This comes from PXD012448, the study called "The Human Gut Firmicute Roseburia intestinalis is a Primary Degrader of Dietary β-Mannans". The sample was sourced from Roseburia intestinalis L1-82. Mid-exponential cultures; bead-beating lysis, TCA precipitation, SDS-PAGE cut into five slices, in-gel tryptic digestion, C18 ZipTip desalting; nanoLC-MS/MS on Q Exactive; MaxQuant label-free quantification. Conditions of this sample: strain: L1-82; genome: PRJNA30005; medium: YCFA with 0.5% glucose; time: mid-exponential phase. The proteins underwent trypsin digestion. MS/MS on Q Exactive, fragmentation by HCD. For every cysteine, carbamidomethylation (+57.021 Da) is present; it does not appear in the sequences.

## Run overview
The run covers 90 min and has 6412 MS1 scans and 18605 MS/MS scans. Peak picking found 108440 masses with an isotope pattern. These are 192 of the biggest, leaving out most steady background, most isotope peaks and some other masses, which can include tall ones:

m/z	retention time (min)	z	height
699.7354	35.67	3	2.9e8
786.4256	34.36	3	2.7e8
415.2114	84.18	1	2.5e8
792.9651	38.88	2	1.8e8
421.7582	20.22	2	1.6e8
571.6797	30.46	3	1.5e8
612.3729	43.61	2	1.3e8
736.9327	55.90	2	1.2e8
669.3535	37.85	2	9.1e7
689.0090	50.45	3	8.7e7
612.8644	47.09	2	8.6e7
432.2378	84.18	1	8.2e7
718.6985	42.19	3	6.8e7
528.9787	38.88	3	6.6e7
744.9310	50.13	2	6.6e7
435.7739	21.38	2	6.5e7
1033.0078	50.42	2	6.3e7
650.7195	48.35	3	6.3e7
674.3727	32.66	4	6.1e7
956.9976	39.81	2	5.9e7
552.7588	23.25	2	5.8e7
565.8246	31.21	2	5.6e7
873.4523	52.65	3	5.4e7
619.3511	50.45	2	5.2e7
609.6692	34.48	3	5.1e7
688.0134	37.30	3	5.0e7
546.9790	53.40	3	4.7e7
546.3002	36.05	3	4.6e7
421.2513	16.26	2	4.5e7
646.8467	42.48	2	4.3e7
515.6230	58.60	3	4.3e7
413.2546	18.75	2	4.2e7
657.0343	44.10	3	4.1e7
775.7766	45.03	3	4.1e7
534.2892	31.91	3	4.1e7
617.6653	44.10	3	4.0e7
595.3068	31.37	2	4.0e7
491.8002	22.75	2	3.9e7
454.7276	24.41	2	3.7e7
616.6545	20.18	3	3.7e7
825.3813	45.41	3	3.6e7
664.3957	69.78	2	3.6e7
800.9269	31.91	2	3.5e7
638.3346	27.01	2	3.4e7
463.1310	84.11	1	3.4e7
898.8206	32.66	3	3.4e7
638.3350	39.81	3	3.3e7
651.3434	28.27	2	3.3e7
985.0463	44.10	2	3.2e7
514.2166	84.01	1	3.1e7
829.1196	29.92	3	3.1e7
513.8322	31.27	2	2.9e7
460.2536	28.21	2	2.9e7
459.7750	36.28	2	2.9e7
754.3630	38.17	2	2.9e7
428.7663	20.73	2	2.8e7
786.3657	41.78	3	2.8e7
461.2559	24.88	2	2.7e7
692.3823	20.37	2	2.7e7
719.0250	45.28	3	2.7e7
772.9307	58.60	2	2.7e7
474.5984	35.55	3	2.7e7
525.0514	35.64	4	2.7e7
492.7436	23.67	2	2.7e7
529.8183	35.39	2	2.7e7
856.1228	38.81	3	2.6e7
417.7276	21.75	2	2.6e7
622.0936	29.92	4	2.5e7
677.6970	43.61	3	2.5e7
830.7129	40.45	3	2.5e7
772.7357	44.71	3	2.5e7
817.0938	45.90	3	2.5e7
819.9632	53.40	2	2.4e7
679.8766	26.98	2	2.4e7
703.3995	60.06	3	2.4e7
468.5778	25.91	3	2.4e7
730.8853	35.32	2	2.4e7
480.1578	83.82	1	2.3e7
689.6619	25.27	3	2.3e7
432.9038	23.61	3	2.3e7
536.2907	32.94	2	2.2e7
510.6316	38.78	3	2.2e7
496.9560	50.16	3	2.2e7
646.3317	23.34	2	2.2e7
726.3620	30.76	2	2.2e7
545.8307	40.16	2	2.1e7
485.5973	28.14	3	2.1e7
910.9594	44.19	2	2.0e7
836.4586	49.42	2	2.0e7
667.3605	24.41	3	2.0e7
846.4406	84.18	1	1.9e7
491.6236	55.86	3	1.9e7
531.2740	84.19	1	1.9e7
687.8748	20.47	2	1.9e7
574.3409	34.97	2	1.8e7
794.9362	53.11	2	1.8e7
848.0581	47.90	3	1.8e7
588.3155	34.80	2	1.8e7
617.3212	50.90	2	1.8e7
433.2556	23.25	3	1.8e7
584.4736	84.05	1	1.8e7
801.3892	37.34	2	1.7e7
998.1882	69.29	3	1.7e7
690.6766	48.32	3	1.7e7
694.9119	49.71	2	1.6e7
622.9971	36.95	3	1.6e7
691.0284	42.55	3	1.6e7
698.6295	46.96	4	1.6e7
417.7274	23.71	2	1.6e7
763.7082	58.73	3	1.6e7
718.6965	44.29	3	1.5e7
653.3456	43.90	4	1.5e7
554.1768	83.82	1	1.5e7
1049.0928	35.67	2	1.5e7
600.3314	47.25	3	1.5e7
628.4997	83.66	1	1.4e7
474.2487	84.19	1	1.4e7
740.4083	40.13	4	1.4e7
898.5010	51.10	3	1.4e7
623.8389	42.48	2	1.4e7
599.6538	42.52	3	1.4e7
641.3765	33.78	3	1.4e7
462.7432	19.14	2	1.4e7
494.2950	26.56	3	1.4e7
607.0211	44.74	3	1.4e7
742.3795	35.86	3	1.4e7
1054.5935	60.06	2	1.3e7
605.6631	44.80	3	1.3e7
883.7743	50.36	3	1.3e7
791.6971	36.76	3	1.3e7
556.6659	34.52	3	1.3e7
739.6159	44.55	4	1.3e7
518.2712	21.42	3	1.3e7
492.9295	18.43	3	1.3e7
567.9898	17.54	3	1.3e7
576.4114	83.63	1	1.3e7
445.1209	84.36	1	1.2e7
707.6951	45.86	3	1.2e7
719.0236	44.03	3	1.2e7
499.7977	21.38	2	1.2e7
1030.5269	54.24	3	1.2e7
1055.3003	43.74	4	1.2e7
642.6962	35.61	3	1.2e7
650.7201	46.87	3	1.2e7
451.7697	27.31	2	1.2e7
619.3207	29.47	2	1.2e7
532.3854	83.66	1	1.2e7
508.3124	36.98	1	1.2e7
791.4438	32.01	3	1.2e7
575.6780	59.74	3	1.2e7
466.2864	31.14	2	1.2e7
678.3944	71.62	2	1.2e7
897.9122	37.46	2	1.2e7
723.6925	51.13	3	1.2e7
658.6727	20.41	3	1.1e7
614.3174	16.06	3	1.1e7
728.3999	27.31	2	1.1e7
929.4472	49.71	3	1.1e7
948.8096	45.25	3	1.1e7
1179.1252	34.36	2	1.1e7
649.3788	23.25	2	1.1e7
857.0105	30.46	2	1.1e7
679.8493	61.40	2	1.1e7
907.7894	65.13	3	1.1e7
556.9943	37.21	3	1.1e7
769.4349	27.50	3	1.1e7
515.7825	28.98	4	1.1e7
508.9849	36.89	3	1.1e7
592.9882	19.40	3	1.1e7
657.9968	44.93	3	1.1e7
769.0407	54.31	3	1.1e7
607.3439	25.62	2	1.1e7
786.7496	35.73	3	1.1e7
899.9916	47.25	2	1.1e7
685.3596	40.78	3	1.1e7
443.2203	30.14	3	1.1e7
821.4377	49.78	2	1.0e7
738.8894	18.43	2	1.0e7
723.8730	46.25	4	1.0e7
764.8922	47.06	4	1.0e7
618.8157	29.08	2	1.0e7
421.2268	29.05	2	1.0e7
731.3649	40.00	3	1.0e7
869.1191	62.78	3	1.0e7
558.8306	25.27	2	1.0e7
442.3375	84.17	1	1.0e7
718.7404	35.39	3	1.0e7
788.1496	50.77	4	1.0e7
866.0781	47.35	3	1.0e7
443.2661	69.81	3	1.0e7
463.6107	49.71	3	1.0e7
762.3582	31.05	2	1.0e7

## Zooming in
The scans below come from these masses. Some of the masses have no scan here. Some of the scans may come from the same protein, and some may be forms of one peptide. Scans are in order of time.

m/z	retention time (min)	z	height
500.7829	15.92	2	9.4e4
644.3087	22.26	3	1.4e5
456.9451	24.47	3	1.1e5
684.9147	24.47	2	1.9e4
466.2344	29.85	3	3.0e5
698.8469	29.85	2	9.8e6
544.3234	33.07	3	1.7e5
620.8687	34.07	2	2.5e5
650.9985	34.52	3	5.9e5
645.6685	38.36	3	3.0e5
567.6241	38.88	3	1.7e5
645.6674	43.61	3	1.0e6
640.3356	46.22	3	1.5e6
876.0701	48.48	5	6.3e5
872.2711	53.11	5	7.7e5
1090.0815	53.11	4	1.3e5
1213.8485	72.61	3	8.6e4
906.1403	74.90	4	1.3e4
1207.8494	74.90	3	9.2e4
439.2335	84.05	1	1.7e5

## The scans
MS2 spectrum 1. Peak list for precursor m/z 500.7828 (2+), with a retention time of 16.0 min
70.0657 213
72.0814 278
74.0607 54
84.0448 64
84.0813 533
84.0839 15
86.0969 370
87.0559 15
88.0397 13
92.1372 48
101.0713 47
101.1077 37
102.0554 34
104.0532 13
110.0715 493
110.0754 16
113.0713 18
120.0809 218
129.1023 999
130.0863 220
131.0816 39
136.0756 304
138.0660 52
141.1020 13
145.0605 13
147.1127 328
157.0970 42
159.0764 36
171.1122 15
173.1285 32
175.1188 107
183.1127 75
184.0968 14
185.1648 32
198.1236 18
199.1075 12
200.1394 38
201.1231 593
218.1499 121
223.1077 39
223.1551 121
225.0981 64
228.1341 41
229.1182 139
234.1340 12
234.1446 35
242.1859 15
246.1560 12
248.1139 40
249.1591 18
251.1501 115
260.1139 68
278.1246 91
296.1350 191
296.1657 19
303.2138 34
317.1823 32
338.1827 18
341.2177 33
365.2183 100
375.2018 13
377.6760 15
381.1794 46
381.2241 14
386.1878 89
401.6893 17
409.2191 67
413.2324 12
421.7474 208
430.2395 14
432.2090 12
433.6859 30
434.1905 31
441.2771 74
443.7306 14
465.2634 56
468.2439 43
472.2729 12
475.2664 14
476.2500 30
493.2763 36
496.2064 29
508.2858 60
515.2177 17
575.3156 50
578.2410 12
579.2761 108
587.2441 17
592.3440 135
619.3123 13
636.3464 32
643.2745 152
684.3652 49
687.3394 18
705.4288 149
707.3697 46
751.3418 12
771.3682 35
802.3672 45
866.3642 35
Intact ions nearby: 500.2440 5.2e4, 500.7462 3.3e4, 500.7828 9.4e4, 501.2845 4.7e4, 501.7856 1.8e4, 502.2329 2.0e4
Best hit: ASHLVQFAK (confident)
Source protein: Phosphate acyltransferase (plsX, C7GEW6)
Fragment assignments:
147.1127  y1
218.1499  y2
365.2183  y3
493.2763  y4
592.3440  y5
705.4288  y6
421.7474  y7²⁺
465.2634  y8²⁺
159.0764  b2
296.1350  b3
409.2191  b4
508.2858  b5
636.3464  b6
129.1023  y1-H2O
130.0863  y1-NH3
200.1394  y2-H2O
201.1231  y2-NH3
475.2664  y4-H2O
476.2500  y4-NH3
575.3156  y5-NH3
413.2324  y7-NH3²⁺
278.1246  b3-H2O
131.0816  a2
381.2241  a4
223.1551  int(HL-CO)
225.0981  int(SH)
228.1341  int(VQ)
251.1501  int(HL)
338.1827  int(SHL)
341.2177  int(LVQ)
375.2018  int(VQF)
72.0814  immonium V
84.0448  immonium Q-NH3
84.0813  immonium K-NH3
86.0969  immonium L/I
101.0713  immonium Q
101.1077  immonium K
110.0715  immonium H
120.0809  immonium F
Probable second peptide in the scan: DLKFDM[Oxidation]SK, charge 2, m/z 500.24; its peaks: b2 229.1182, y2 234.1446, y3 381.1794, y4 496.2064, b5 619.3123, y5 643.2745, y6 771.3682

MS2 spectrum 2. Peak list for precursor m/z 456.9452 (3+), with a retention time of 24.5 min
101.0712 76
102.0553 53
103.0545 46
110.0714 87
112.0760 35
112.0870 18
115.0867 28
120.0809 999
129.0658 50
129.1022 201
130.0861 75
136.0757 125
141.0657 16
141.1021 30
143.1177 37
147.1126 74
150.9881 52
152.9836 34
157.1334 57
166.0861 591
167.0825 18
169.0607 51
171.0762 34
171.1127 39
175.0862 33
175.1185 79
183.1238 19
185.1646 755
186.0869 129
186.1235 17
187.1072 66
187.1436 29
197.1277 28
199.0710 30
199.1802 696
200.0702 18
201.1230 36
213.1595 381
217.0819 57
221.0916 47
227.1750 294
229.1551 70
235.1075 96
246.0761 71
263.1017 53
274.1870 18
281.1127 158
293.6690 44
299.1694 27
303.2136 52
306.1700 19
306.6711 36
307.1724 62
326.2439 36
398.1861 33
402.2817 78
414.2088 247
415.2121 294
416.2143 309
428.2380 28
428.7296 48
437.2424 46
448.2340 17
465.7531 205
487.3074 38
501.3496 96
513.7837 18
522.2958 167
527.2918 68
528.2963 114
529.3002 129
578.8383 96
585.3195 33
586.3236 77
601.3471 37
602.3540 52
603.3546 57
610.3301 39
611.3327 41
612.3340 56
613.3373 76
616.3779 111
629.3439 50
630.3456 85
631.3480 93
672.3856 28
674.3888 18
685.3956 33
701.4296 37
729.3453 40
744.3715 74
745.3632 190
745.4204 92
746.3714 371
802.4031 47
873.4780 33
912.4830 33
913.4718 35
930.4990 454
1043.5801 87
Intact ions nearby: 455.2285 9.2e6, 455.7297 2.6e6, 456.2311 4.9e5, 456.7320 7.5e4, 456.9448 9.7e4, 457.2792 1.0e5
Best hit: VLLIGQEDVVRK (confident)
Source protein: Phosphate acyltransferase (plsX, C7GEW6)
Fragment assignments:
147.1126  y1
303.2136  y2
402.2817  y3
501.3496  y4
616.3779  y5
745.4204  y6
873.4780  y7
437.2424  y7²⁺
930.4990  y8
465.7531  y8²⁺
1043.5801  y9
522.2958  y9²⁺
578.8383  y10²⁺
213.1595  b2
326.2439  b3
129.1022  y1-H2O
130.0861  y1-NH3
428.2380  y7-H2O²⁺
428.7296  y7-NH3²⁺
912.4830  y8-H2O
913.4718  y8-NH3
513.7837  y9-NH3²⁺
185.1646  a2
299.1694  int(IGQ)
101.0712  immonium Q
102.0553  immonium E
112.0870  immonium R-NH3

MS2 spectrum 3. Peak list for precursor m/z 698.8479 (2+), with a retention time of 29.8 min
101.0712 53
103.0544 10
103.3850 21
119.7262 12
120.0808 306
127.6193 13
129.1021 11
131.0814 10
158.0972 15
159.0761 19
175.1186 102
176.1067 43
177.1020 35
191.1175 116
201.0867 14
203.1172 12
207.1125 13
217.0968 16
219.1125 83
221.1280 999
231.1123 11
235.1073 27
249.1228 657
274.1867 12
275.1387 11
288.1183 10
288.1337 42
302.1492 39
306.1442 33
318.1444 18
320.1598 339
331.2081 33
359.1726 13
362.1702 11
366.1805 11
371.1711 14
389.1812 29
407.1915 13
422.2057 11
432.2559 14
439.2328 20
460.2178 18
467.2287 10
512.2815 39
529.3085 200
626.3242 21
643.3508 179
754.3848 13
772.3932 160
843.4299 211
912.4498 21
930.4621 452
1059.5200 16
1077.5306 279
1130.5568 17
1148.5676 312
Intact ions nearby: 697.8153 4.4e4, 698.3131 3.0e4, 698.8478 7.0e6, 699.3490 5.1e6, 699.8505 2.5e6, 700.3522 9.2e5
Best hit: TFAFSAENPTGVR (confident)
Source protein: DUF2961 domain-containing protein (RIL182_02966, A0AAQ2UCZ2)
Fragment assignments:
175.1186  y1
274.1867  y2
331.2081  y3
432.2559  y4
529.3085  y5
643.3508  y6
772.3932  y7
843.4299  y8
930.4621  y9
1077.5306  y10
1148.5676  y11
249.1228  b2
320.1598  b3
467.2287  b4
512.2815  y5-NH3
626.3242  y6-NH3
754.3848  y7-H2O
912.4498  y9-H2O
1059.5200  y10-H2O
1130.5568  y11-H2O
231.1123  b2-H2O
302.1492  b3-H2O
221.1280  a2
439.2328  a4
131.0814  int(SA-CO)
159.0761  int(SA)
191.1175  int(FA-CO)
201.0867  int(AE)
207.1125  int(FS-CO)
217.0968  int(FS-H2O)
219.1125  int(FA)
235.1073  int(FS)
288.1183  int(SAE)
288.1337  int(AFS-H2O)
306.1442  int(AFS)
366.1805  int(FAF)
120.0808  immonium F

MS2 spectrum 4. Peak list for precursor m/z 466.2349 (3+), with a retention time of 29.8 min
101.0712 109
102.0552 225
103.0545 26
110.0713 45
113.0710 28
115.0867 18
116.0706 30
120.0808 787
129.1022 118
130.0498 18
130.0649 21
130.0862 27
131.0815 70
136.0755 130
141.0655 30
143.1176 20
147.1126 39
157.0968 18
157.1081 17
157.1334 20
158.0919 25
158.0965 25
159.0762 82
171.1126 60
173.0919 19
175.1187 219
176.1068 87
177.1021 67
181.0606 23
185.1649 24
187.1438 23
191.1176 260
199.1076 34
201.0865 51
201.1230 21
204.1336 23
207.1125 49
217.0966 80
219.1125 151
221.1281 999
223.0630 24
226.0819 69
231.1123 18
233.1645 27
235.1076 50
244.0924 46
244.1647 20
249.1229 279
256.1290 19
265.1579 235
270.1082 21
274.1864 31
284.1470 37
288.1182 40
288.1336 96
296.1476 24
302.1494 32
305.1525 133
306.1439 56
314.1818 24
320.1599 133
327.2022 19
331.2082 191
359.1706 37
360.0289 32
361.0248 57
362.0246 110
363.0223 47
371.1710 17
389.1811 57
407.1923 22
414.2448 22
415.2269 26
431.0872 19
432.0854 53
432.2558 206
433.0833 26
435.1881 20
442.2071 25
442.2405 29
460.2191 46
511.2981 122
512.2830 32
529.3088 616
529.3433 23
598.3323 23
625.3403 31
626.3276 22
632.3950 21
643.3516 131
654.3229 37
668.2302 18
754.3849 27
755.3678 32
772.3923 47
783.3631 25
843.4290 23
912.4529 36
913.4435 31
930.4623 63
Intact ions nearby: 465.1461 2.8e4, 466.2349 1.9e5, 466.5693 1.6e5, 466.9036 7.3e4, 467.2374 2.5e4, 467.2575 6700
The same neutral mass as scan 3, at another charge and at about the same time. Shared peaks include scan 3's y2, y3, y4, y5, y6, y7, y8 and y9.
Best hit: TFAFSAENPTGVR (confident)
Source protein: DUF2961 domain-containing protein (RIL182_02966, A0AAQ2UCZ2)
Fragment assignments:
175.1187  y1
274.1864  y2
331.2082  y3
432.2558  y4
529.3088  y5
265.1579  y5²⁺
643.3516  y6
772.3923  y7
843.4290  y8
930.4623  y9
249.1229  b2
320.1599  b3
157.1081  y1-H2O
158.0919  y1-NH3
314.1818  y3-NH3
414.2448  y4-H2O
415.2269  y4-NH3
511.2981  y5-H2O
512.2830  y5-NH3
625.3403  y6-H2O
626.3276  y6-NH3
754.3849  y7-H2O
755.3678  y7-NH3
912.4529  y9-H2O
913.4435  y9-NH3
231.1123  b2-H2O
302.1494  b3-H2O
221.1281  a2
129.1022  int(GV-CO)
131.0815  int(SA-CO)
141.0655  int(SA-H2O)
157.0968  int(GV)
159.0762  int(SA)
171.1126  int(PT-CO)
173.0919  int(AE-CO)
191.1176  int(FA-CO)
199.1076  int(PT)
201.0865  int(AE)
207.1125  int(FS-CO)
217.0966  int(FS-H2O)
219.1125  int(FA)
226.0819  int(EN-H2O)
235.1076  int(FS)
244.0924  int(EN)
256.1290  int(PTG)
270.1082  int(SAE-H2O)
288.1182  int(SAE)
288.1336  int(AFS-H2O)
306.1439  int(AFS)
435.1881  int(FSAE)
102.0552  immonium E
120.0808  immonium F

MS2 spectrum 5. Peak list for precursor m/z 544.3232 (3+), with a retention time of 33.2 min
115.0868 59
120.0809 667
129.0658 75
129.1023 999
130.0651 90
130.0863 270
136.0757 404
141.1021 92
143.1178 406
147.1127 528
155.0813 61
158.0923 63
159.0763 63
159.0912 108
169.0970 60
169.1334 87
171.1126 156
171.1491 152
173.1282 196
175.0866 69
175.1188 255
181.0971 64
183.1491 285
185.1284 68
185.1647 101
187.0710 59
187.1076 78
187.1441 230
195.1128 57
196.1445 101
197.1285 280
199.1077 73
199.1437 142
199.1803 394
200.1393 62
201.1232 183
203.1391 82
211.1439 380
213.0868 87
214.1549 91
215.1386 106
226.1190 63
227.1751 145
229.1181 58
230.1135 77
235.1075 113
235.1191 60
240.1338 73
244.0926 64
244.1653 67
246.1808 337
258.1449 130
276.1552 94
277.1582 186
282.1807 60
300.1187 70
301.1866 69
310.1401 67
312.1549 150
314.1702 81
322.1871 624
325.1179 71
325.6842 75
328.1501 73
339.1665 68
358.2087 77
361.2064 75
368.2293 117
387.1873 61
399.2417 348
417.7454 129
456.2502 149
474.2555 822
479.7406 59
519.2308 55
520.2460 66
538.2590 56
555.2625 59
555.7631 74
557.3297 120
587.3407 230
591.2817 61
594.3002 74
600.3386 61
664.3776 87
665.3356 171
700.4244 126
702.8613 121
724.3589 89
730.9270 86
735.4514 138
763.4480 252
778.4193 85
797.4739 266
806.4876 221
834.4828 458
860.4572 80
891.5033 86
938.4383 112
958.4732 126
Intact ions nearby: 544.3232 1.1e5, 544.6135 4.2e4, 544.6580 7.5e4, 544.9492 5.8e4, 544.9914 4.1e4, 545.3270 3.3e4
Best hit: GIERPPLAPLIPTEK (confident)
Source protein: Phosphate acyltransferase (plsX, C7GEW6)
Fragment assignments:
147.1127  y1
276.1552  y2
474.2555  y4
587.3407  y5
700.4244  y6
797.4739  y7
399.2417  y7²⁺
730.9270  y13²⁺
171.1126  b2
277.1582  b5²⁺
325.6842  b6²⁺
763.4480  b7
834.4828  b8
417.7454  b8²⁺
129.1023  y1-H2O
130.0863  y1-NH3
258.1449  y2-H2O
229.1181  y4-NH3²⁺
143.1178  a2
735.4514  a7
806.4876  a8
282.1807  int(PLA)
310.1401  int(PTE-H2O)
328.1501  int(PTE)

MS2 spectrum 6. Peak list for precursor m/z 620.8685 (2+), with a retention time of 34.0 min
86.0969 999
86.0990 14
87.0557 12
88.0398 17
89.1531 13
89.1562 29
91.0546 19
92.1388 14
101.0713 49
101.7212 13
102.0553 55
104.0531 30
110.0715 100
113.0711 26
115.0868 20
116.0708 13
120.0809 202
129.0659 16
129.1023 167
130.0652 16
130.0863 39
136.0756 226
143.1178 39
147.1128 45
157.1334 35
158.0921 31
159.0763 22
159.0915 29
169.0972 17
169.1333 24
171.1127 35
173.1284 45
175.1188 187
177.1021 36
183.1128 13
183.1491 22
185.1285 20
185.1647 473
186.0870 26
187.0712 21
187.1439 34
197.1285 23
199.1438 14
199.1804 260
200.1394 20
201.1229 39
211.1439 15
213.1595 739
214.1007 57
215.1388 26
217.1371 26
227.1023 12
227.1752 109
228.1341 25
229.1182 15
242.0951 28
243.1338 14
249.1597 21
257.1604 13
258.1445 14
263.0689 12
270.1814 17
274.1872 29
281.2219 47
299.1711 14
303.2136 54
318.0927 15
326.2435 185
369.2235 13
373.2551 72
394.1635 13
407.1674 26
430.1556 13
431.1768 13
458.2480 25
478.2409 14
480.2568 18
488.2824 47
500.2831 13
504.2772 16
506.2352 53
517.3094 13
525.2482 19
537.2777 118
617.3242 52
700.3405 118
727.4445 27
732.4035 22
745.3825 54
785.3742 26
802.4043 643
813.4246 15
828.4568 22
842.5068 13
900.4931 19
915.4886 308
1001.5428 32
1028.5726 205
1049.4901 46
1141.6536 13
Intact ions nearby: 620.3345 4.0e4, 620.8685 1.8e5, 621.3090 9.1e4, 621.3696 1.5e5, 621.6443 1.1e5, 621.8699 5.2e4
Against scan 2, the neutral mass is about 128.09 Da lighter. Shared peaks include that scan's b2 and b3. Shifted by that mass: scan 2's y2 to 175.1188 (y1 here), y3 to 274.1872 (y2 here), y4 to 373.2551 (y3 here), y5 to 488.2824 (y4 here), y6 to 617.3242 (y5 here).
Best hit: VLLIGQEDVVR (confident)
Source protein: Phosphate acyltransferase (plsX, C7GEW6)
Fragment assignments:
175.1188  y1
274.1872  y2
373.2551  y3
488.2824  y4
617.3242  y5
745.3825  y6
802.4043  y7
915.4886  y8
458.2480  y8²⁺
1028.5726  y9
1141.6536  y10
213.1595  b2
326.2435  b3
158.0921  y1-NH3
257.1604  y2-NH3
785.3742  y7-NH3
185.1647  a2
143.1178  int(IG-CO)
171.1127  int(IG)
186.0870  int(GQ)
199.1438  int(VV)
199.1804  int(LL-CO)
227.1752  int(LL)
299.1711  int(IGQ)
430.1556  int(GQED)
86.0969  immonium L/I
88.0398  immonium D
101.0713  immonium Q
102.0553  immonium E

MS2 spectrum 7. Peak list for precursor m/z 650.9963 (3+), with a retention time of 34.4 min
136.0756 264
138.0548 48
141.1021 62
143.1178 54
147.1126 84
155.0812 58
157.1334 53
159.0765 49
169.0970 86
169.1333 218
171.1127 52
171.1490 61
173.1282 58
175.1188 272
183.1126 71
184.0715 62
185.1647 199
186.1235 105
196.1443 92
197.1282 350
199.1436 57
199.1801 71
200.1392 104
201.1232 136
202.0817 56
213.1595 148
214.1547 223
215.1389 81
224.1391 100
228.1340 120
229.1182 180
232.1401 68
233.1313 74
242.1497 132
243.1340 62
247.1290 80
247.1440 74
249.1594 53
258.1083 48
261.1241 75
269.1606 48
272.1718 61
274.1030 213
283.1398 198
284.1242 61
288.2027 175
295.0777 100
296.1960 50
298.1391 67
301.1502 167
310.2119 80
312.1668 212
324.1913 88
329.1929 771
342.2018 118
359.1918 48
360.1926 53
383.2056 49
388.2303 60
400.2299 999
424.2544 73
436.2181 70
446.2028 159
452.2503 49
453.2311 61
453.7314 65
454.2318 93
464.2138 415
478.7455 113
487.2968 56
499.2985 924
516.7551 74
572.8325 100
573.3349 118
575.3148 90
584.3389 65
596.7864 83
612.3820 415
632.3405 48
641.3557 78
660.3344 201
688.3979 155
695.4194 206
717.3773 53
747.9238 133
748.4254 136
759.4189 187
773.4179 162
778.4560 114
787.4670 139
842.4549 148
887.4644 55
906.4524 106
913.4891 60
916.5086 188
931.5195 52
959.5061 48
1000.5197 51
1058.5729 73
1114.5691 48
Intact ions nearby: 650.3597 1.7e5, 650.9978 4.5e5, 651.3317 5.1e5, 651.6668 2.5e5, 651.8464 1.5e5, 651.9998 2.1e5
Best hit: DGKYPVLNSAM[Oxidation]M[Oxidation]LVAPGR (confident)
Source protein: DUF2961 domain-containing protein (RIL182_02966, A0AAQ2UCZ2)
Fragment assignments:
175.1188  y1
232.1401  y2
329.1929  y3
400.2299  y4
499.2985  y5
612.3820  y6
759.4189  y7
906.4524  y8
453.7314  y8²⁺
301.1502  b3
464.2138  b4
660.3344  b6
773.4179  b7
887.4644  b8
596.7864  b11²⁺
312.1668  y3-NH3
383.2056  y4-NH3
695.4194  y7-CH4SO
842.4549  y8-CH4SO
913.4891  y9-CH4SO
1000.5197  y10-CH4SO
1114.5691  y11-CH4SO
283.1398  b3-H2O
284.1242  b3-NH3
446.2028  b4-H2O
478.7455  b9-H2O²⁺
436.2181  a4
632.3405  a6
141.1021  int(AP-CO)
143.1178  int(VA-CO)
155.0812  int(PG)
169.0970  int(AP)
169.1333  int(PV-CO)
171.1127  int(VA)
184.0715  int(NS-H2O)
185.1647  int(VL-CO)
186.1235  int(GK)
197.1282  int(PV)
200.1392  int(LN-CO)
202.0817  int(NS)
213.1595  int(VL)
228.1340  int(LN)
261.1241  int(YP)
295.0777  int(M[Oxidation]M[Oxidation])
310.2119  int(PVL)
360.1926  int(YPV)
424.2544  int(PVLN)
136.0756  immonium Y
Probable second peptide in the scan: TGDIEVIATDIR, charge 2, m/z 651.85; its peaks: b2 159.0765, b3 274.1030, y2 288.2027, y5 575.3148, y6 688.3979, y7 787.4670, y8 916.5086

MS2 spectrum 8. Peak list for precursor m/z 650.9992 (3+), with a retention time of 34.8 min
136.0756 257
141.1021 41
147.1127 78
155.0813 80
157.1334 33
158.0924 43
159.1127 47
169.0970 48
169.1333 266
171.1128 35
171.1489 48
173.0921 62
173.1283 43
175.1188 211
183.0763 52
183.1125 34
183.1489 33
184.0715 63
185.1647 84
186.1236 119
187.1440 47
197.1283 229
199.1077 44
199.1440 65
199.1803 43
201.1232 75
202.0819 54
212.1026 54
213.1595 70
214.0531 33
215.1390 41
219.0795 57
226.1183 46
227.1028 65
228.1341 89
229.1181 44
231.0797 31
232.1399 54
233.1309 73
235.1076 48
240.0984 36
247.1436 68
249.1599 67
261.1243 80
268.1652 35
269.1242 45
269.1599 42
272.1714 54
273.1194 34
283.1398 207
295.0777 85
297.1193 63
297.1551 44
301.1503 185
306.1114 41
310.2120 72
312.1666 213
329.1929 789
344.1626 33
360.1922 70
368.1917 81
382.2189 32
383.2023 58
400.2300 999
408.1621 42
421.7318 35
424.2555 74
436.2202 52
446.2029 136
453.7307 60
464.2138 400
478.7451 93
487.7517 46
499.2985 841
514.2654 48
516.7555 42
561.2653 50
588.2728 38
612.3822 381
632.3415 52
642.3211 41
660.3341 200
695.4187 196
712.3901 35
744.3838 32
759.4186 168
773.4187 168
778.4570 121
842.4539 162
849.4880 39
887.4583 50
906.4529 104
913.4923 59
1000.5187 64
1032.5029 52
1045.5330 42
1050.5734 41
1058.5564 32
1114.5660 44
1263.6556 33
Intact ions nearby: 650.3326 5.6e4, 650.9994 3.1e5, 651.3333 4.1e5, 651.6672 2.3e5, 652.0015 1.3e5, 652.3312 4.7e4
The same precursor as scan 7 and at about the same time. Shared peaks include that scan's y2, y3, y4, y5, y6, y7, y8 and y8²⁺.
Best hit: DGKYPVLNSAM[Oxidation]M[Oxidation]LVAPGR (confident)
Source protein: DUF2961 domain-containing protein (RIL182_02966, A0AAQ2UCZ2)
Fragment assignments:
175.1188  y1
232.1399  y2
329.1929  y3
400.2300  y4
499.2985  y5
612.3822  y6
759.4186  y7
906.4529  y8
453.7307  y8²⁺
744.3838  y14²⁺
301.1503  b3
464.2138  b4
561.2653  b5
660.3341  b6
773.4187  b7
887.4583  b8
487.7517  b9²⁺
1045.5330  b10
158.0924  y1-NH3
312.1666  y3-NH3
382.2189  y4-H2O
383.2023  y4-NH3
695.4187  y7-CH4SO
842.4539  y8-CH4SO
421.7318  y8-CH4SO²⁺
913.4923  y9-CH4SO
1000.5187  y10-CH4SO
1114.5660  y11-CH4SO
712.3901  y14-CH4SO²⁺
283.1398  b3-H2O
446.2029  b4-H2O
642.3211  b6-H2O
478.7451  b9-H2O²⁺
514.2654  b10-H2O²⁺
588.2728  b11-NH3²⁺
436.2202  a4
632.3415  a6
141.1021  int(AP-CO)
155.0813  int(PG)
169.0970  int(AP)
169.1333  int(PV-CO)
171.1128  int(VA)
184.0715  int(NS-H2O)
185.1647  int(VL-CO)
186.1236  int(GK)
197.1283  int(PV)
202.0819  int(NS)
213.1595  int(VL)
219.0795  int(AM[Oxidation])
226.1183  int(APG)
228.1341  int(LN)
261.1243  int(YP)
268.1652  int(VAP)
273.1194  int(NSA)
295.0777  int(M[Oxidation]M[Oxidation])
306.1114  int(SAM[Oxidation])
310.2120  int(PVL)
360.1922  int(YPV)
408.1621  int(M[Oxidation]M[Oxidation]L)
424.2555  int(PVLN)
136.0756  immonium Y

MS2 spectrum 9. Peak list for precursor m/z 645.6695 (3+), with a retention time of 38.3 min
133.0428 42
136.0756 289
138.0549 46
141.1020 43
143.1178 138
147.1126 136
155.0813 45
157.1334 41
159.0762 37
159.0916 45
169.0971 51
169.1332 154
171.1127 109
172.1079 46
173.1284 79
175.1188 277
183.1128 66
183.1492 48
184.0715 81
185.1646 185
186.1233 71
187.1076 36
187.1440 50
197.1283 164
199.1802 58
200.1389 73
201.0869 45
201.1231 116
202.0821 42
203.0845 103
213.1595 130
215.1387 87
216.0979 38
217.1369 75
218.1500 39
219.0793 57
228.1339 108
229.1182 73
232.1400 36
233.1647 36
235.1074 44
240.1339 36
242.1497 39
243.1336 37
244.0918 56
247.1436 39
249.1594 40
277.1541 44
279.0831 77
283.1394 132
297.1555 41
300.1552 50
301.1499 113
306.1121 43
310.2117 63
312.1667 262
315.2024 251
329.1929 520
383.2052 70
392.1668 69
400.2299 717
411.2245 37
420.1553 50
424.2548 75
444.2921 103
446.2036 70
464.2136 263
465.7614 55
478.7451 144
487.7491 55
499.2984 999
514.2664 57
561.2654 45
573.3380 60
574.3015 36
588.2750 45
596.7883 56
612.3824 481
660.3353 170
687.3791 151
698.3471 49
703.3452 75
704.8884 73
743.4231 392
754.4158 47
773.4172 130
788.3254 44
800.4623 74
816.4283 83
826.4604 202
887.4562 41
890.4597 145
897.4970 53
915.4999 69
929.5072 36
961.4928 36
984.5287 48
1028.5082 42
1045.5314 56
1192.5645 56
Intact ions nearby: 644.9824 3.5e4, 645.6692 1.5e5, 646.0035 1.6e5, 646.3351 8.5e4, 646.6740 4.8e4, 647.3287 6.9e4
Against scan 7, this peptide measures about 15.98 Da lighter. The peaks in common include that scan's b8, b11²⁺, y1, y2, y3, y4, y5 and y6. Shifted by that mass: scan 7's y7 to 743.4231, y8 to 890.4597.
Best hit: DGKYPVLNSAM[Oxidation]MLVAPGR (confident)
Source protein: DUF2961 domain-containing protein (RIL182_02966, A0AAQ2UCZ2)
Fragment assignments:
175.1188  y1
232.1400  y2
329.1929  y3
400.2299  y4
499.2984  y5
612.3824  y6
743.4231  y7
890.4597  y8
961.4928  y9
301.1499  b3
464.2136  b4
561.2654  b5
660.3353  b6
773.4172  b7
887.4562  b8
487.7491  b9²⁺
1045.5314  b10
1192.5645  b11
596.7883  b11²⁺
312.1667  y3-NH3
383.2052  y4-NH3
826.4604  y8-CH4SO
897.4970  y9-CH4SO
984.5287  y10-CH4SO
283.1394  b3-H2O
446.2036  b4-H2O
478.7451  b9-H2O²⁺
1028.5082  b10-NH3
514.2664  b10-H2O²⁺
588.2750  b11-NH3²⁺
141.1020  int(AP-CO)
155.0813  int(PG)
159.0762  int(SA)
169.0971  int(AP)
169.1332  int(PV-CO)
184.0715  int(NS-H2O)
185.1646  int(VL-CO)
186.1233  int(GK)
197.1283  int(PV)
200.1389  int(LN-CO)
202.0821  int(NS)
213.1595  int(VL)
219.0793  int(AM[Oxidation])
228.1339  int(LN)
279.0831  int(M[Oxidation]M)
306.1121  int(SAM[Oxidation])
310.2117  int(PVL)
392.1668  int(M[Oxidation]ML)
420.1553  int(NSAM[Oxidation])
424.2548  int(PVLN)
136.0756  immonium Y
Probable second peptide in the scan: AVEEAGACMVVLECVPAK, charge 3, m/z 644.98; its peaks: y1 147.1126, b2 171.1127, y2 218.1500, b3 300.1552, y3 315.2024, y5 574.3015, y6 703.3452, b8 788.3254, y7 816.4283, y8 915.4999

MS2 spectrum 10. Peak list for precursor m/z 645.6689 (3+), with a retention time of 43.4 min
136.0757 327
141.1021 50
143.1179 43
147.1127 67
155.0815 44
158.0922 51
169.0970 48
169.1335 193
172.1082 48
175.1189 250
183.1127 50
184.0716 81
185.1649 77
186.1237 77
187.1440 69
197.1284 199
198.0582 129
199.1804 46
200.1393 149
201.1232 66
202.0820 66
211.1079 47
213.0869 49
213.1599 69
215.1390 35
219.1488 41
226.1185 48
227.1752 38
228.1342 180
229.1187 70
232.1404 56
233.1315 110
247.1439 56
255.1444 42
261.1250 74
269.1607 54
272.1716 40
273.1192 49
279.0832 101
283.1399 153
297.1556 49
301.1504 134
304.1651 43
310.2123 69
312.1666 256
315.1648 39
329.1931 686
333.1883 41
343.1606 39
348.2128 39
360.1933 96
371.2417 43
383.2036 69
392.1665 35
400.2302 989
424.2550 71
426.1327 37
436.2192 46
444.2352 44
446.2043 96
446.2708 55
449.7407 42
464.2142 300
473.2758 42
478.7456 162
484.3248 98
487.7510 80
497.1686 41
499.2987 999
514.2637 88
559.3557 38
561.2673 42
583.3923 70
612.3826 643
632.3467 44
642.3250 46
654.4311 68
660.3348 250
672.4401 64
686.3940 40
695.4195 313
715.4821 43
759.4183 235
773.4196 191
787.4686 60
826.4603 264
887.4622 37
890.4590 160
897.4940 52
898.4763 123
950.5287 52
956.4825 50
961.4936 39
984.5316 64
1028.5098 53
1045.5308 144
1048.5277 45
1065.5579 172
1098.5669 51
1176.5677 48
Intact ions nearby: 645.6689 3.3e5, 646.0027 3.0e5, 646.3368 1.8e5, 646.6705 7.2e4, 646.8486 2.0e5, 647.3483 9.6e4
Same precursor as scan 9, but 5 min later. A modification may sit on another residue here, which would move the fragments between the two sites. Recurring here: that scan's y1, y2, y3, y4, y5, y6, y8 and y9.
Best hit: DGKYPVLNSAMM[Oxidation]LVAPGR (confident)
Source protein: DUF2961 domain-containing protein (RIL182_02966, A0AAQ2UCZ2)
Fragment assignments:
175.1189  y1
232.1404  y2
329.1931  y3
400.2302  y4
499.2987  y5
612.3826  y6
759.4183  y7
890.4590  y8
961.4936  y9
1048.5277  y10
301.1504  b3
464.2142  b4
561.2673  b5
660.3348  b6
773.4196  b7
887.4622  b8
444.2352  b8²⁺
487.7510  b9²⁺
1045.5308  b10
1176.5677  b11
158.0922  y1-NH3
312.1666  y3-NH3
383.2036  y4-NH3
695.4195  y7-CH4SO
826.4603  y8-CH4SO
897.4940  y9-CH4SO
984.5316  y10-CH4SO
1098.5669  y11-CH4SO
283.1399  b3-H2O
446.2043  b4-H2O
642.3250  b6-H2O
956.4825  b9-H2O
478.7456  b9-H2O²⁺
1028.5098  b10-NH3
514.2637  b10-H2O²⁺
436.2192  a4
141.1021  int(AP-CO)
155.0815  int(PG)
169.0970  int(AP)
169.1335  int(PV-CO)
184.0716  int(NS-H2O)
185.1649  int(VL-CO)
186.1237  int(GK)
197.1284  int(PV)
200.1393  int(LN-CO)
202.0820  int(NS)
213.1599  int(VL)
226.1185  int(APG)
228.1342  int(LN)
261.1250  int(YP)
273.1192  int(NSA)
279.0832  int(MM[Oxidation])
297.1556  int(LNS-H2O)
310.2123  int(PVL)
315.1648  int(LNS)
360.1933  int(YPV)
392.1665  int(MM[Oxidation]L)
424.2550  int(PVLN)
473.2758  int(YPVL)
136.0757  immonium Y

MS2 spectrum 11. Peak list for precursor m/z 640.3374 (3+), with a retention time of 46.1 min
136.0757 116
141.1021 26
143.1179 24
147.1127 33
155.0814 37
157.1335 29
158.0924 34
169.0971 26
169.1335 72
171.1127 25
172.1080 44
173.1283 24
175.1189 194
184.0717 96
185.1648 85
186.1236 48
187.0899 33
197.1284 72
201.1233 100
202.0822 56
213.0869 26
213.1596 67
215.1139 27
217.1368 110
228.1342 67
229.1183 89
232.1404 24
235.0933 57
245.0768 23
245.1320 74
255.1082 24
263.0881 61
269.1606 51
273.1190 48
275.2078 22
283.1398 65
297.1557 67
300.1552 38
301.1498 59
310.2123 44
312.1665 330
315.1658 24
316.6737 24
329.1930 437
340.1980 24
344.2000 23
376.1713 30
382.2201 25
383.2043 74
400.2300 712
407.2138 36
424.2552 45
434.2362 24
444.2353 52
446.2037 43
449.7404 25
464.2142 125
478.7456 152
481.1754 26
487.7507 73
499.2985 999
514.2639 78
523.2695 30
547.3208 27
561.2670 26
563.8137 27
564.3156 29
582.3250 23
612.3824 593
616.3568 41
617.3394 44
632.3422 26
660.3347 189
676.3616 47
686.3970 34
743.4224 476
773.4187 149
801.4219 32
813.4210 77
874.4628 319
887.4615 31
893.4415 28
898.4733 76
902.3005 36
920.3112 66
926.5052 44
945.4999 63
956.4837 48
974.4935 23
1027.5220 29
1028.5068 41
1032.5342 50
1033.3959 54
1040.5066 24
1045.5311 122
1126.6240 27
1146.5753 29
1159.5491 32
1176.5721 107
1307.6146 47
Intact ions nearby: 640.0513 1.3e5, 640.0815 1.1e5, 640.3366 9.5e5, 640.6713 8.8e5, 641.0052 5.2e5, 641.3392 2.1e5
Relative to scan 10, the neutral mass is about 15.99 Da lighter. Shared peaks include that scan's b10, b11, y1, y2, y3, y4, y5 and y6. Moved by the same mass: scan 10's y7 to 743.4224, y8 to 874.4628, y9 to 945.4999, y10 to 1032.5342.
Best hit: DGKYPVLNSAMMLVAPGR (confident)
Source protein: DUF2961 domain-containing protein (RIL182_02966, A0AAQ2UCZ2)
Fragment assignments:
175.1189  y1
232.1404  y2
329.1930  y3
400.2300  y4
499.2985  y5
612.3824  y6
743.4224  y7
874.4628  y8
945.4999  y9
1032.5342  y10
1146.5753  y11
301.1498  b3
464.2142  b4
561.2670  b5
660.3347  b6
773.4187  b7
887.4615  b8
444.2353  b8²⁺
974.4935  b9
487.7507  b9²⁺
1045.5311  b10
523.2695  b10²⁺
1176.5721  b11
1307.6146  b12
158.0924  y1-NH3
215.1139  y2-NH3
312.1665  y3-NH3
382.2201  y4-H2O
383.2043  y4-NH3
283.1398  b3-H2O
446.2037  b4-H2O
956.4837  b9-H2O
478.7456  b9-H2O²⁺
1027.5220  b10-H2O
1028.5068  b10-NH3
514.2639  b10-H2O²⁺
1159.5491  b11-NH3
632.3422  a6
141.1021  int(AP-CO)
143.1179  int(VA-CO)
155.0814  int(PG)
169.0971  int(AP)
169.1335  int(PV-CO)
171.1127  int(VA)
184.0717  int(NS-H2O)
185.1648  int(VL-CO)
186.1236  int(GK)
197.1284  int(PV)
202.0822  int(NS)
213.1596  int(VL)
217.1368  int(ML-CO)
228.1342  int(LN)
235.0933  int(MM-CO)
245.1320  int(ML)
255.1082  int(NSA-H2O)
263.0881  int(MM)
273.1190  int(NSA)
297.1557  int(LNS-H2O)
310.2123  int(PVL)
315.1658  int(LNS)
344.2000  int(MLV)
376.1713  int(MML)
424.2552  int(PVLN)
582.3250  int(PVLNSA)
136.0757  immonium Y

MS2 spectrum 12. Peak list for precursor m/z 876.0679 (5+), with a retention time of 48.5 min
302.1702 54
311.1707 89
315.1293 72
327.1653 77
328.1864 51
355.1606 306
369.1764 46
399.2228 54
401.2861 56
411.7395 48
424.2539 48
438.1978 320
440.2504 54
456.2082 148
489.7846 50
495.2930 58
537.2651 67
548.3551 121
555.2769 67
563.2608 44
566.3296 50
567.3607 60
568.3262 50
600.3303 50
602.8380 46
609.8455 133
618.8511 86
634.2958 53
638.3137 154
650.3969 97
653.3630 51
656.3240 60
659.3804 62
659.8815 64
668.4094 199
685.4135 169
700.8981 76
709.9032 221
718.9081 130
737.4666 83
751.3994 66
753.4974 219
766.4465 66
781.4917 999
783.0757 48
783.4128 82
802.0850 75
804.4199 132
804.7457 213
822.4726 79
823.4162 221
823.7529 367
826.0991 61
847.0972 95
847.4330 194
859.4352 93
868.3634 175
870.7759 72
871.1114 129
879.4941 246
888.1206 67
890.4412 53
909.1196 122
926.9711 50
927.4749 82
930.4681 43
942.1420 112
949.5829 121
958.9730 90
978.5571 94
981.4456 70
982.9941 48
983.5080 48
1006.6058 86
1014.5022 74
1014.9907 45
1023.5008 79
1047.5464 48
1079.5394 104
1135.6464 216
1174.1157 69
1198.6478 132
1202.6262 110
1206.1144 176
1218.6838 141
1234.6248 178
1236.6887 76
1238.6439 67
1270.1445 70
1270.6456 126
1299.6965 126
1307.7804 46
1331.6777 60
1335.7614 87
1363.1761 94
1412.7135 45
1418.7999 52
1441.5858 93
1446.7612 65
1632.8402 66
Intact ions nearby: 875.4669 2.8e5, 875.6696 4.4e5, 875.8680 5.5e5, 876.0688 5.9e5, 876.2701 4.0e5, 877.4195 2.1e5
Best hit: LRPTVTIPAGETVTLVDAAGPGVIQHM[Oxidation]WFTGYVGHHFIIR picked at isotope +3 (confident)
Source protein: DUF2961 domain-containing protein (RIL182_02966, A0AAQ2UCZ2)
Fragment assignments:
401.2861  y3
548.3551  y4
685.4135  y5
822.4726  y6
411.7395  y6²⁺
879.4941  y7
440.2504  y7²⁺
978.5571  y8
489.7846  y8²⁺
1198.6478  y10
1299.6965  y11
1446.7612  y12
1632.8402  y13
890.4412  y14²⁺
958.9730  y15²⁺
1079.5394  y17²⁺
1206.1144  y20²⁺
1234.6248  y21²⁺
823.4162  y21³⁺
1270.1445  y22²⁺
847.0972  y22³⁺
870.7759  y23³⁺
1363.1761  y24²⁺
909.1196  y24³⁺
1412.7135  y25²⁺
942.1420  y25³⁺
567.3607  b5
668.4094  b6
781.4917  b7
949.5829  b9
1006.6058  b10
1135.6464  b11
568.3262  b11²⁺
1236.6887  b12
618.8511  b12²⁺
1335.7614  b13
718.9081  b14²⁺
926.9711  y15-CH4SO²⁺
1047.5464  y17-CH4SO²⁺
1174.1157  y20-CH4SO²⁺
1202.6262  y21-CH4SO²⁺
650.3969  b6-H2O
495.2930  b10-NH3²⁺
1218.6838  b12-H2O
609.8455  b12-H2O²⁺
659.3804  b13-H2O²⁺
1418.7999  b14-H2O
709.9032  b14-H2O²⁺
766.4465  b15-H2O²⁺
753.4974  a7
302.1702  int(TVT)
311.1707  int(GPGV)
315.1293  int(DAAG)
328.1864  int(LVD)
355.1606  int(PAGE)
399.2228  int(PTVT)
456.2082  int(PAGET)
555.2769  int(PAGETV)
659.8815  b13-H2O²⁺+i
823.7529  y21³⁺+i
847.4330  y22³⁺+i
871.1114  y23³⁺+i
927.4749  y15-CH4SO²⁺+i
1270.6456  y22²⁺+i

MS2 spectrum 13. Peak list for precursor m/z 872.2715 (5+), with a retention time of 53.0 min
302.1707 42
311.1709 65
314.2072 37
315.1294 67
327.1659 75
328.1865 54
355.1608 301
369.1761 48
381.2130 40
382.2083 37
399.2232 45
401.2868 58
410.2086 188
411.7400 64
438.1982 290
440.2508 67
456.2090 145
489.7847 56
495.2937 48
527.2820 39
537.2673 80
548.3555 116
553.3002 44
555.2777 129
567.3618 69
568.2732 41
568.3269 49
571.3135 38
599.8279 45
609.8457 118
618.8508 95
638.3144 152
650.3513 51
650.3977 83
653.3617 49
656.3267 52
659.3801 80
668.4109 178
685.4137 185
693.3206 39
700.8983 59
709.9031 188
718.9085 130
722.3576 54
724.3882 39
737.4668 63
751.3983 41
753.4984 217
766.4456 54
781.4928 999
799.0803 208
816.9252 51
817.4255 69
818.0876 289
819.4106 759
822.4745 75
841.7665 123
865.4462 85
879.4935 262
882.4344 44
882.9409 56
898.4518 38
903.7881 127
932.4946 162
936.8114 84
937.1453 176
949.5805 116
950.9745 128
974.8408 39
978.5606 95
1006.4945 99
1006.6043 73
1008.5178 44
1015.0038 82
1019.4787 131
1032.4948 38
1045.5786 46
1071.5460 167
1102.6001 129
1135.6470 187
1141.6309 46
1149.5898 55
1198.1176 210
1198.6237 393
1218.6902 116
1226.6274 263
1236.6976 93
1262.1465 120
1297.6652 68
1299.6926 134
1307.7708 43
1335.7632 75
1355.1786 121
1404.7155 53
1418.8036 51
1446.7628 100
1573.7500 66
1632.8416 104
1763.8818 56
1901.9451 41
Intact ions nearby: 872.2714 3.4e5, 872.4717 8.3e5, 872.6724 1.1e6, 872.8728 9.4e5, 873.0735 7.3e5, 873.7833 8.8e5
Best hit: LRPTVTIPAGETVTLVDAAGPGVIQHMWFTGYVGHHFIIR (confident)
Source protein: DUF2961 domain-containing protein (RIL182_02966, A0AAQ2UCZ2)
Fragment assignments:
401.2868  y3
548.3555  y4
685.4137  y5
822.4745  y6
411.7400  y6²⁺
879.4935  y7
440.2508  y7²⁺
978.5606  y8
489.7847  y8²⁺
1141.6309  y9
571.3135  y9²⁺
381.2130  y9³⁺
599.8279  y10²⁺
1299.6926  y11
650.3513  y11²⁺
1446.7628  y12
1632.8416  y13
816.9252  y13²⁺
1763.8818  y14
950.9745  y15²⁺
1015.0038  y16²⁺
1071.5460  y17²⁺
1149.5898  y19²⁺
1198.1176  y20²⁺
799.0803  y20³⁺
1226.6274  y21²⁺
818.0876  y21³⁺
1262.1465  y22²⁺
841.7665  y22³⁺
1297.6652  y23²⁺
865.4462  y23³⁺
1355.1786  y24²⁺
903.7881  y24³⁺
1404.7155  y25²⁺
936.8114  y25³⁺
567.3618  b5
668.4109  b6
781.4928  b7
949.5805  b9
1006.6043  b10
1135.6470  b11
568.3269  b11²⁺
1236.6976  b12
618.8508  b12²⁺
1335.7632  b13
718.9085  b14²⁺
1006.4945  y16-NH3²⁺
650.3977  b6-H2O
495.2937  b10-NH3²⁺
1218.6902  b12-H2O
609.8457  b12-H2O²⁺
659.3801  b13-H2O²⁺
1418.8036  b14-H2O
709.9031  b14-H2O²⁺
766.4456  b15-H2O²⁺
753.4984  a7
1307.7708  a13
302.1707  int(TVT)
311.1709  int(GPGV)
314.2072  int(VTI)
315.1294  int(DAAG)
328.1865  int(LVD)
355.1608  int(PAGE)
399.2232  int(PTVT)
456.2090  int(PAGET)
555.2777  int(PAGETV)
817.4255  y13²⁺+i
937.1453  y25³⁺+i
1198.6237  y20²⁺+i

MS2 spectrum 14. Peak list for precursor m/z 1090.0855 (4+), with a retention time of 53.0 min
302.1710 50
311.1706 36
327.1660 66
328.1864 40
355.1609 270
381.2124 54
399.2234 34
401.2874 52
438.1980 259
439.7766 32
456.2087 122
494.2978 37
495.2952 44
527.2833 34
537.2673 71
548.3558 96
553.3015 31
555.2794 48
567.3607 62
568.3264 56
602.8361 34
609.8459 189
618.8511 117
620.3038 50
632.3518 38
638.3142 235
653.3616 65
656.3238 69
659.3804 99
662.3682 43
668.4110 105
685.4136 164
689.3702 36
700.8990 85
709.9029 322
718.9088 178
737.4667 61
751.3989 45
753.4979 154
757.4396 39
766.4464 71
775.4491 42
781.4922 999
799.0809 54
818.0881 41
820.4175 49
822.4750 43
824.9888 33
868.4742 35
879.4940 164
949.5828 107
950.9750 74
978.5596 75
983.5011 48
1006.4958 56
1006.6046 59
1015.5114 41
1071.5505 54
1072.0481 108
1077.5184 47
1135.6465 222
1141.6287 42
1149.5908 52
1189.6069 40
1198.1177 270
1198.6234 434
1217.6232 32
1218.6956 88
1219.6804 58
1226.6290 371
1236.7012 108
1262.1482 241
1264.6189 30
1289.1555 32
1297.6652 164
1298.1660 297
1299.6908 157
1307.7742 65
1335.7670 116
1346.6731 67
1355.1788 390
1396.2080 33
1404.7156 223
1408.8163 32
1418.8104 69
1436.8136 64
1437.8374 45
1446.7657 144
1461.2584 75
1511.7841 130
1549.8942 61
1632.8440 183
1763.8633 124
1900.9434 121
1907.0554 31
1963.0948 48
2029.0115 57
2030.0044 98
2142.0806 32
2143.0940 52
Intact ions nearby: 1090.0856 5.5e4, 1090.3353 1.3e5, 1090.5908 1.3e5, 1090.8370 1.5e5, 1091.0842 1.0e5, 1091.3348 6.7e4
The same neutral mass as scan 13, at another charge and at about the same time. Shared peaks include that scan's y20²⁺, y20³⁺, y21²⁺, y21³⁺, y22²⁺, y23²⁺, y24²⁺ and y25²⁺.
Best hit: LRPTVTIPAGETVTLVDAAGPGVIQHMWFTGYVGHHFIIR (confident)
Source protein: DUF2961 domain-containing protein (RIL182_02966, A0AAQ2UCZ2)
Fragment assignments:
401.2874  y3
548.3558  y4
685.4136  y5
822.4750  y6
879.4940  y7
978.5596  y8
1141.6287  y9
381.2124  y9³⁺
1299.6908  y11
1446.7657  y12
1632.8440  y13
1900.9434  y15
950.9750  y15²⁺
2029.0115  y16
2142.0806  y17
1071.5505  y17²⁺
1149.5908  y19²⁺
1198.1177  y20²⁺
799.0809  y20³⁺
1226.6290  y21²⁺
818.0881  y21³⁺
1262.1482  y22²⁺
1297.6652  y23²⁺
1355.1788  y24²⁺
1404.7156  y25²⁺
1461.2584  y26²⁺
1511.7841  y27²⁺
567.3607  b5
668.4110  b6
781.4922  b7
439.7766  b8²⁺
949.5828  b9
1006.6046  b10
1135.6465  b11
568.3264  b11²⁺
1236.7012  b12
618.8511  b12²⁺
1335.7670  b13
1436.8136  b14
718.9088  b14²⁺
1549.8942  b15
775.4491  b15²⁺
824.9888  b16²⁺
1963.0948  b20
1006.4958  y16-NH3²⁺
1189.6069  y20-NH3²⁺
1217.6232  y21-H2O²⁺
1289.1555  y23-NH3²⁺
1346.6731  y24-NH3²⁺
1396.2080  y25-NH3²⁺
495.2952  b10-NH3²⁺
609.8459  b12-H2O²⁺
659.3804  b13-H2O²⁺
1418.8104  b14-H2O
709.9029  b14-H2O²⁺
766.4464  b15-H2O²⁺
753.4979  a7
1307.7742  a13
1408.8163  a14
302.1710  int(TVT)
311.1706  int(GPGV)
328.1864  int(LVD)
355.1609  int(PAGE)
399.2234  int(PTVT)
456.2087  int(PAGET)
555.2794  int(PAGETV)
632.3518  int(PGVIQH)
1072.0481  y17²⁺+i
1198.6234  y20²⁺+i
1298.1660  y23²⁺+i
2030.0044  y16+i
2143.0940  y17+i

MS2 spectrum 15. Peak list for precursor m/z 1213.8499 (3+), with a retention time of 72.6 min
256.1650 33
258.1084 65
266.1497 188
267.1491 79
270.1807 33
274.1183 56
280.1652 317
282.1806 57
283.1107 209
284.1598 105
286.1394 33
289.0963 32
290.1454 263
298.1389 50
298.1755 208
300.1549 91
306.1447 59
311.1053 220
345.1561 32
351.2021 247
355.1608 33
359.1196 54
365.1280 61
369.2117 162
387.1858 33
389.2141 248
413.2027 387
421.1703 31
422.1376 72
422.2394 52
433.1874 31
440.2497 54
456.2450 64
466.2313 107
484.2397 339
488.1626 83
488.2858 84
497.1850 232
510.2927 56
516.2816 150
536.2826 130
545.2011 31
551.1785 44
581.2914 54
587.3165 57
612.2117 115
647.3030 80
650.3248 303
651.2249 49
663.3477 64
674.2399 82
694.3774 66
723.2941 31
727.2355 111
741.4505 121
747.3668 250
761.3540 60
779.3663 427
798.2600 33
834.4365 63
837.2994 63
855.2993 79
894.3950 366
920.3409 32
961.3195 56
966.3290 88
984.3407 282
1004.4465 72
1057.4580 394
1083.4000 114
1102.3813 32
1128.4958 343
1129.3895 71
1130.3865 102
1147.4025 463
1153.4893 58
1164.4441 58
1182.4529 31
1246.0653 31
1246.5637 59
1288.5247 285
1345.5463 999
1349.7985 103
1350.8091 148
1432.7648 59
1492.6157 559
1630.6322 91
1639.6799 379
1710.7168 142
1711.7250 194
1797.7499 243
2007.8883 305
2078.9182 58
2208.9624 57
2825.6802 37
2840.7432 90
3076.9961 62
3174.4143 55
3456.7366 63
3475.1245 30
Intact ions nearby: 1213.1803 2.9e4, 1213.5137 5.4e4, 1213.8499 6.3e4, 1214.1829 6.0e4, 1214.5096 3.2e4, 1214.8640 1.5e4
Best hit: M[Oxidation]YWDDQEYPSVEAPLSAFFGCAYDENFVDR picked at isotope +2 (confident)
Source protein: DUF2961 domain-containing protein (RIL182_02966, A0AAQ2UCZ2)
Fragment assignments:
290.1454  y2
389.2141  y3
536.2826  y4
650.3248  y5
779.3663  y6
894.3950  y7
1057.4580  y8
1128.4958  y9
1288.5247  y10
1345.5463  y11
1492.6157  y12
1639.6799  y13
1710.7168  y14
1797.7499  y15
2007.8883  y17
1004.4465  y17²⁺
2078.9182  y18
1246.0653  y22²⁺
311.1053  b2
497.1850  b3
612.2117  b4
727.2355  b5
855.2993  b6
984.3407  b7
1147.4025  b8
1630.6322  b13
761.3540  y6-H2O
433.1874  b3-CH4SO
920.3409  b7-CH4SO
966.3290  b7-H2O
1083.4000  b8-CH4SO
1129.3895  b8-H2O
283.1107  a2
258.1084  int(QE)
266.1497  int(PSV-H2O)
280.1652  int(PLS-H2O)
282.1806  int(APL)
284.1598  int(PSV)
289.0963  int(GCA)
298.1389  int(EAP)
298.1755  int(PLS)
300.1549  int(VEA)
306.1447  int(SAF)
359.1196  int(DDQ)
365.1280  int(FGC)
369.2117  int(APLS)
387.1858  int(SVEA)
413.2027  int(PSVE)
421.1703  int(QEY)
484.2397  int(PSVEA)
488.1626  int(DDQE)
516.2816  int(PLSAF)
545.2011  int(WDDQ)
581.2914  int(PSVEAP)
663.3477  int(PLSAFF)
1130.3865  b8-H2O+i
1246.5637  y22²⁺+i
1711.7250  y14+i

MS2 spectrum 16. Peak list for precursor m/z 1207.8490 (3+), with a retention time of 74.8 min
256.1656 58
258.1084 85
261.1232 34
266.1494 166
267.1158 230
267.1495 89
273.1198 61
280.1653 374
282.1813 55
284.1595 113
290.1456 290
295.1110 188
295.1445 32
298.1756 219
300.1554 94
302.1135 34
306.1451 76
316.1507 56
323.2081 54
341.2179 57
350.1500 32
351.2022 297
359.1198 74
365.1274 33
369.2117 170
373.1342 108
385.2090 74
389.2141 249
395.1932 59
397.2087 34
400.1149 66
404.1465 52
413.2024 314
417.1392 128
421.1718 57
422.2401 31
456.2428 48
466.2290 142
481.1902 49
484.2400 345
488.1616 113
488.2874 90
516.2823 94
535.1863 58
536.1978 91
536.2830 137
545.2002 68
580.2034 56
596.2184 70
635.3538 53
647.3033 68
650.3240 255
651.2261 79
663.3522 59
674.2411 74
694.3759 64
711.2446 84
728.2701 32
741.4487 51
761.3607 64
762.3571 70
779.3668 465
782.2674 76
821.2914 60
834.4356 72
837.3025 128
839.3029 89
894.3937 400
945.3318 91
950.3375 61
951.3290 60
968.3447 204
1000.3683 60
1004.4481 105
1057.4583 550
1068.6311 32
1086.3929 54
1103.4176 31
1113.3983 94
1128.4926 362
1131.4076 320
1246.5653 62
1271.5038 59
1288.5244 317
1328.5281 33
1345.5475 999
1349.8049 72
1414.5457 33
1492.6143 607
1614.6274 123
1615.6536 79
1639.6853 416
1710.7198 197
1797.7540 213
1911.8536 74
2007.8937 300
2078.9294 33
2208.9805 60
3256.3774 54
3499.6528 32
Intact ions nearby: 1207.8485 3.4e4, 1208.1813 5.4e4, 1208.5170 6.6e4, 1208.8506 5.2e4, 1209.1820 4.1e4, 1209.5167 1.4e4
Best hit: MYWDDQEYPSVEAPLSAFFGCAYDENFVDR (confident)
Source protein: DUF2961 domain-containing protein (RIL182_02966, A0AAQ2UCZ2)
Fragment assignments:
290.1456  y2
389.2141  y3
536.2830  y4
650.3240  y5
779.3668  y6
894.3937  y7
1057.4583  y8
1128.4926  y9
1288.5244  y10
1345.5475  y11
1492.6143  y12
1639.6853  y13
1710.7198  y14
1797.7540  y15
2007.8937  y17
1004.4481  y17²⁺
2078.9294  y18
295.1110  b2
481.1902  b3
596.2184  b4
711.2446  b5
839.3029  b6
968.3447  b7
1131.4076  b8
1614.6274  b13
273.1198  y2-NH3
761.3607  y6-H2O
1271.5038  y10-NH3
1328.5281  y11-NH3
821.2914  b6-H2O
950.3375  b7-H2O
1113.3983  b8-H2O
267.1158  a2
1103.4176  a8
258.1084  int(QE)
261.1232  int(YP)
266.1494  int(PSV-H2O)
267.1495  int(FF-CO)
280.1653  int(PLS-H2O)
282.1813  int(APL)
284.1595  int(PSV)
295.1445  int(FF)
298.1756  int(PLS)
300.1554  int(VEA)
302.1135  int(WD)
306.1451  int(SAF)
316.1507  int(SVE)
350.1500  int(YW)
359.1198  int(DDQ)
365.1274  int(FGC)
369.2117  int(APLS)
373.1342  int(DQE)
397.2087  int(VEAP)
413.2024  int(PSVE)
417.1392  int(WDD)
421.1718  int(QEY)
484.2400  int(PSVEA)
488.1616  int(DDQE)
516.2823  int(PLSAF)
536.1978  int(DQEY)
545.2002  int(WDDQ)
580.2034  int(YWDD)
663.3522  int(PLSAFF)

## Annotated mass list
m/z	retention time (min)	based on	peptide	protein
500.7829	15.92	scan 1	ASHLVQFAK	plsX
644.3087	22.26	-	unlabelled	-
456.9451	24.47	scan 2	VLLIGQEDVVRK	plsX
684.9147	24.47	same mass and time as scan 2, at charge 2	VLLIGQEDVVRK	plsX
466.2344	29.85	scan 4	TFAFSAENPTGVR	DUF2961 domain-containing protein (A0AAQ2UCZ2)
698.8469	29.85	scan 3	TFAFSAENPTGVR	DUF2961 domain-containing protein (A0AAQ2UCZ2)
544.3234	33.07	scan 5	GIERPPLAPLIPTEK	plsX
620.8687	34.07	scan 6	VLLIGQEDVVR	plsX
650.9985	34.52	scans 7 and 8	DGKYPVLNSAM[Oxidation]M[Oxidation]LVAPGR	DUF2961 domain-containing protein (A0AAQ2UCZ2)
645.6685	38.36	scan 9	DGKYPVLNSAM[Oxidation]MLVAPGR	DUF2961 domain-containing protein (A0AAQ2UCZ2)
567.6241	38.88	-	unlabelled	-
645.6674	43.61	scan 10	DGKYPVLNSAMM[Oxidation]LVAPGR	DUF2961 domain-containing protein (A0AAQ2UCZ2)
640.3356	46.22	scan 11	DGKYPVLNSAMMLVAPGR	DUF2961 domain-containing protein (A0AAQ2UCZ2)
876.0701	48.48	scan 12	LRPTVTIPAGETVTLVDAAGPGVIQHM[Oxidation]WFTGYVGHHFIIR picked at isotope +3	DUF2961 domain-containing protein (A0AAQ2UCZ2)
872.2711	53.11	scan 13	LRPTVTIPAGETVTLVDAAGPGVIQHMWFTGYVGHHFIIR	DUF2961 domain-containing protein (A0AAQ2UCZ2)
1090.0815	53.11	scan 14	LRPTVTIPAGETVTLVDAAGPGVIQHMWFTGYVGHHFIIR	DUF2961 domain-containing protein (A0AAQ2UCZ2)
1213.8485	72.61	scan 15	M[Oxidation]YWDDQEYPSVEAPLSAFFGCAYDENFVDR picked at isotope +2	DUF2961 domain-containing protein (A0AAQ2UCZ2)
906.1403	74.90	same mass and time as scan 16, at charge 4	MYWDDQEYPSVEAPLSAFFGCAYDENFVDR	DUF2961 domain-containing protein (A0AAQ2UCZ2)
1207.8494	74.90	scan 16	MYWDDQEYPSVEAPLSAFFGCAYDENFVDR	DUF2961 domain-containing protein (A0AAQ2UCZ2)
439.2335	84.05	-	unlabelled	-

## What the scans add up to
- Scans 1, 2, 5 and 6: 4 peptides of Phosphate acyltransferase (plsX, C7GEW6). These scans cover residues 56-67, 143-157 and 173-181 of its 360 residues.
- Scans 3, 4, 7, 8, 9, 10, 11, 12, 13, 14, 15 and 16: 4 peptides of DUF2961 domain-containing protein (RIL182_02966, A0AAQ2UCZ2). These scans cover residues 12-24 and 36-123 of its 342 residues.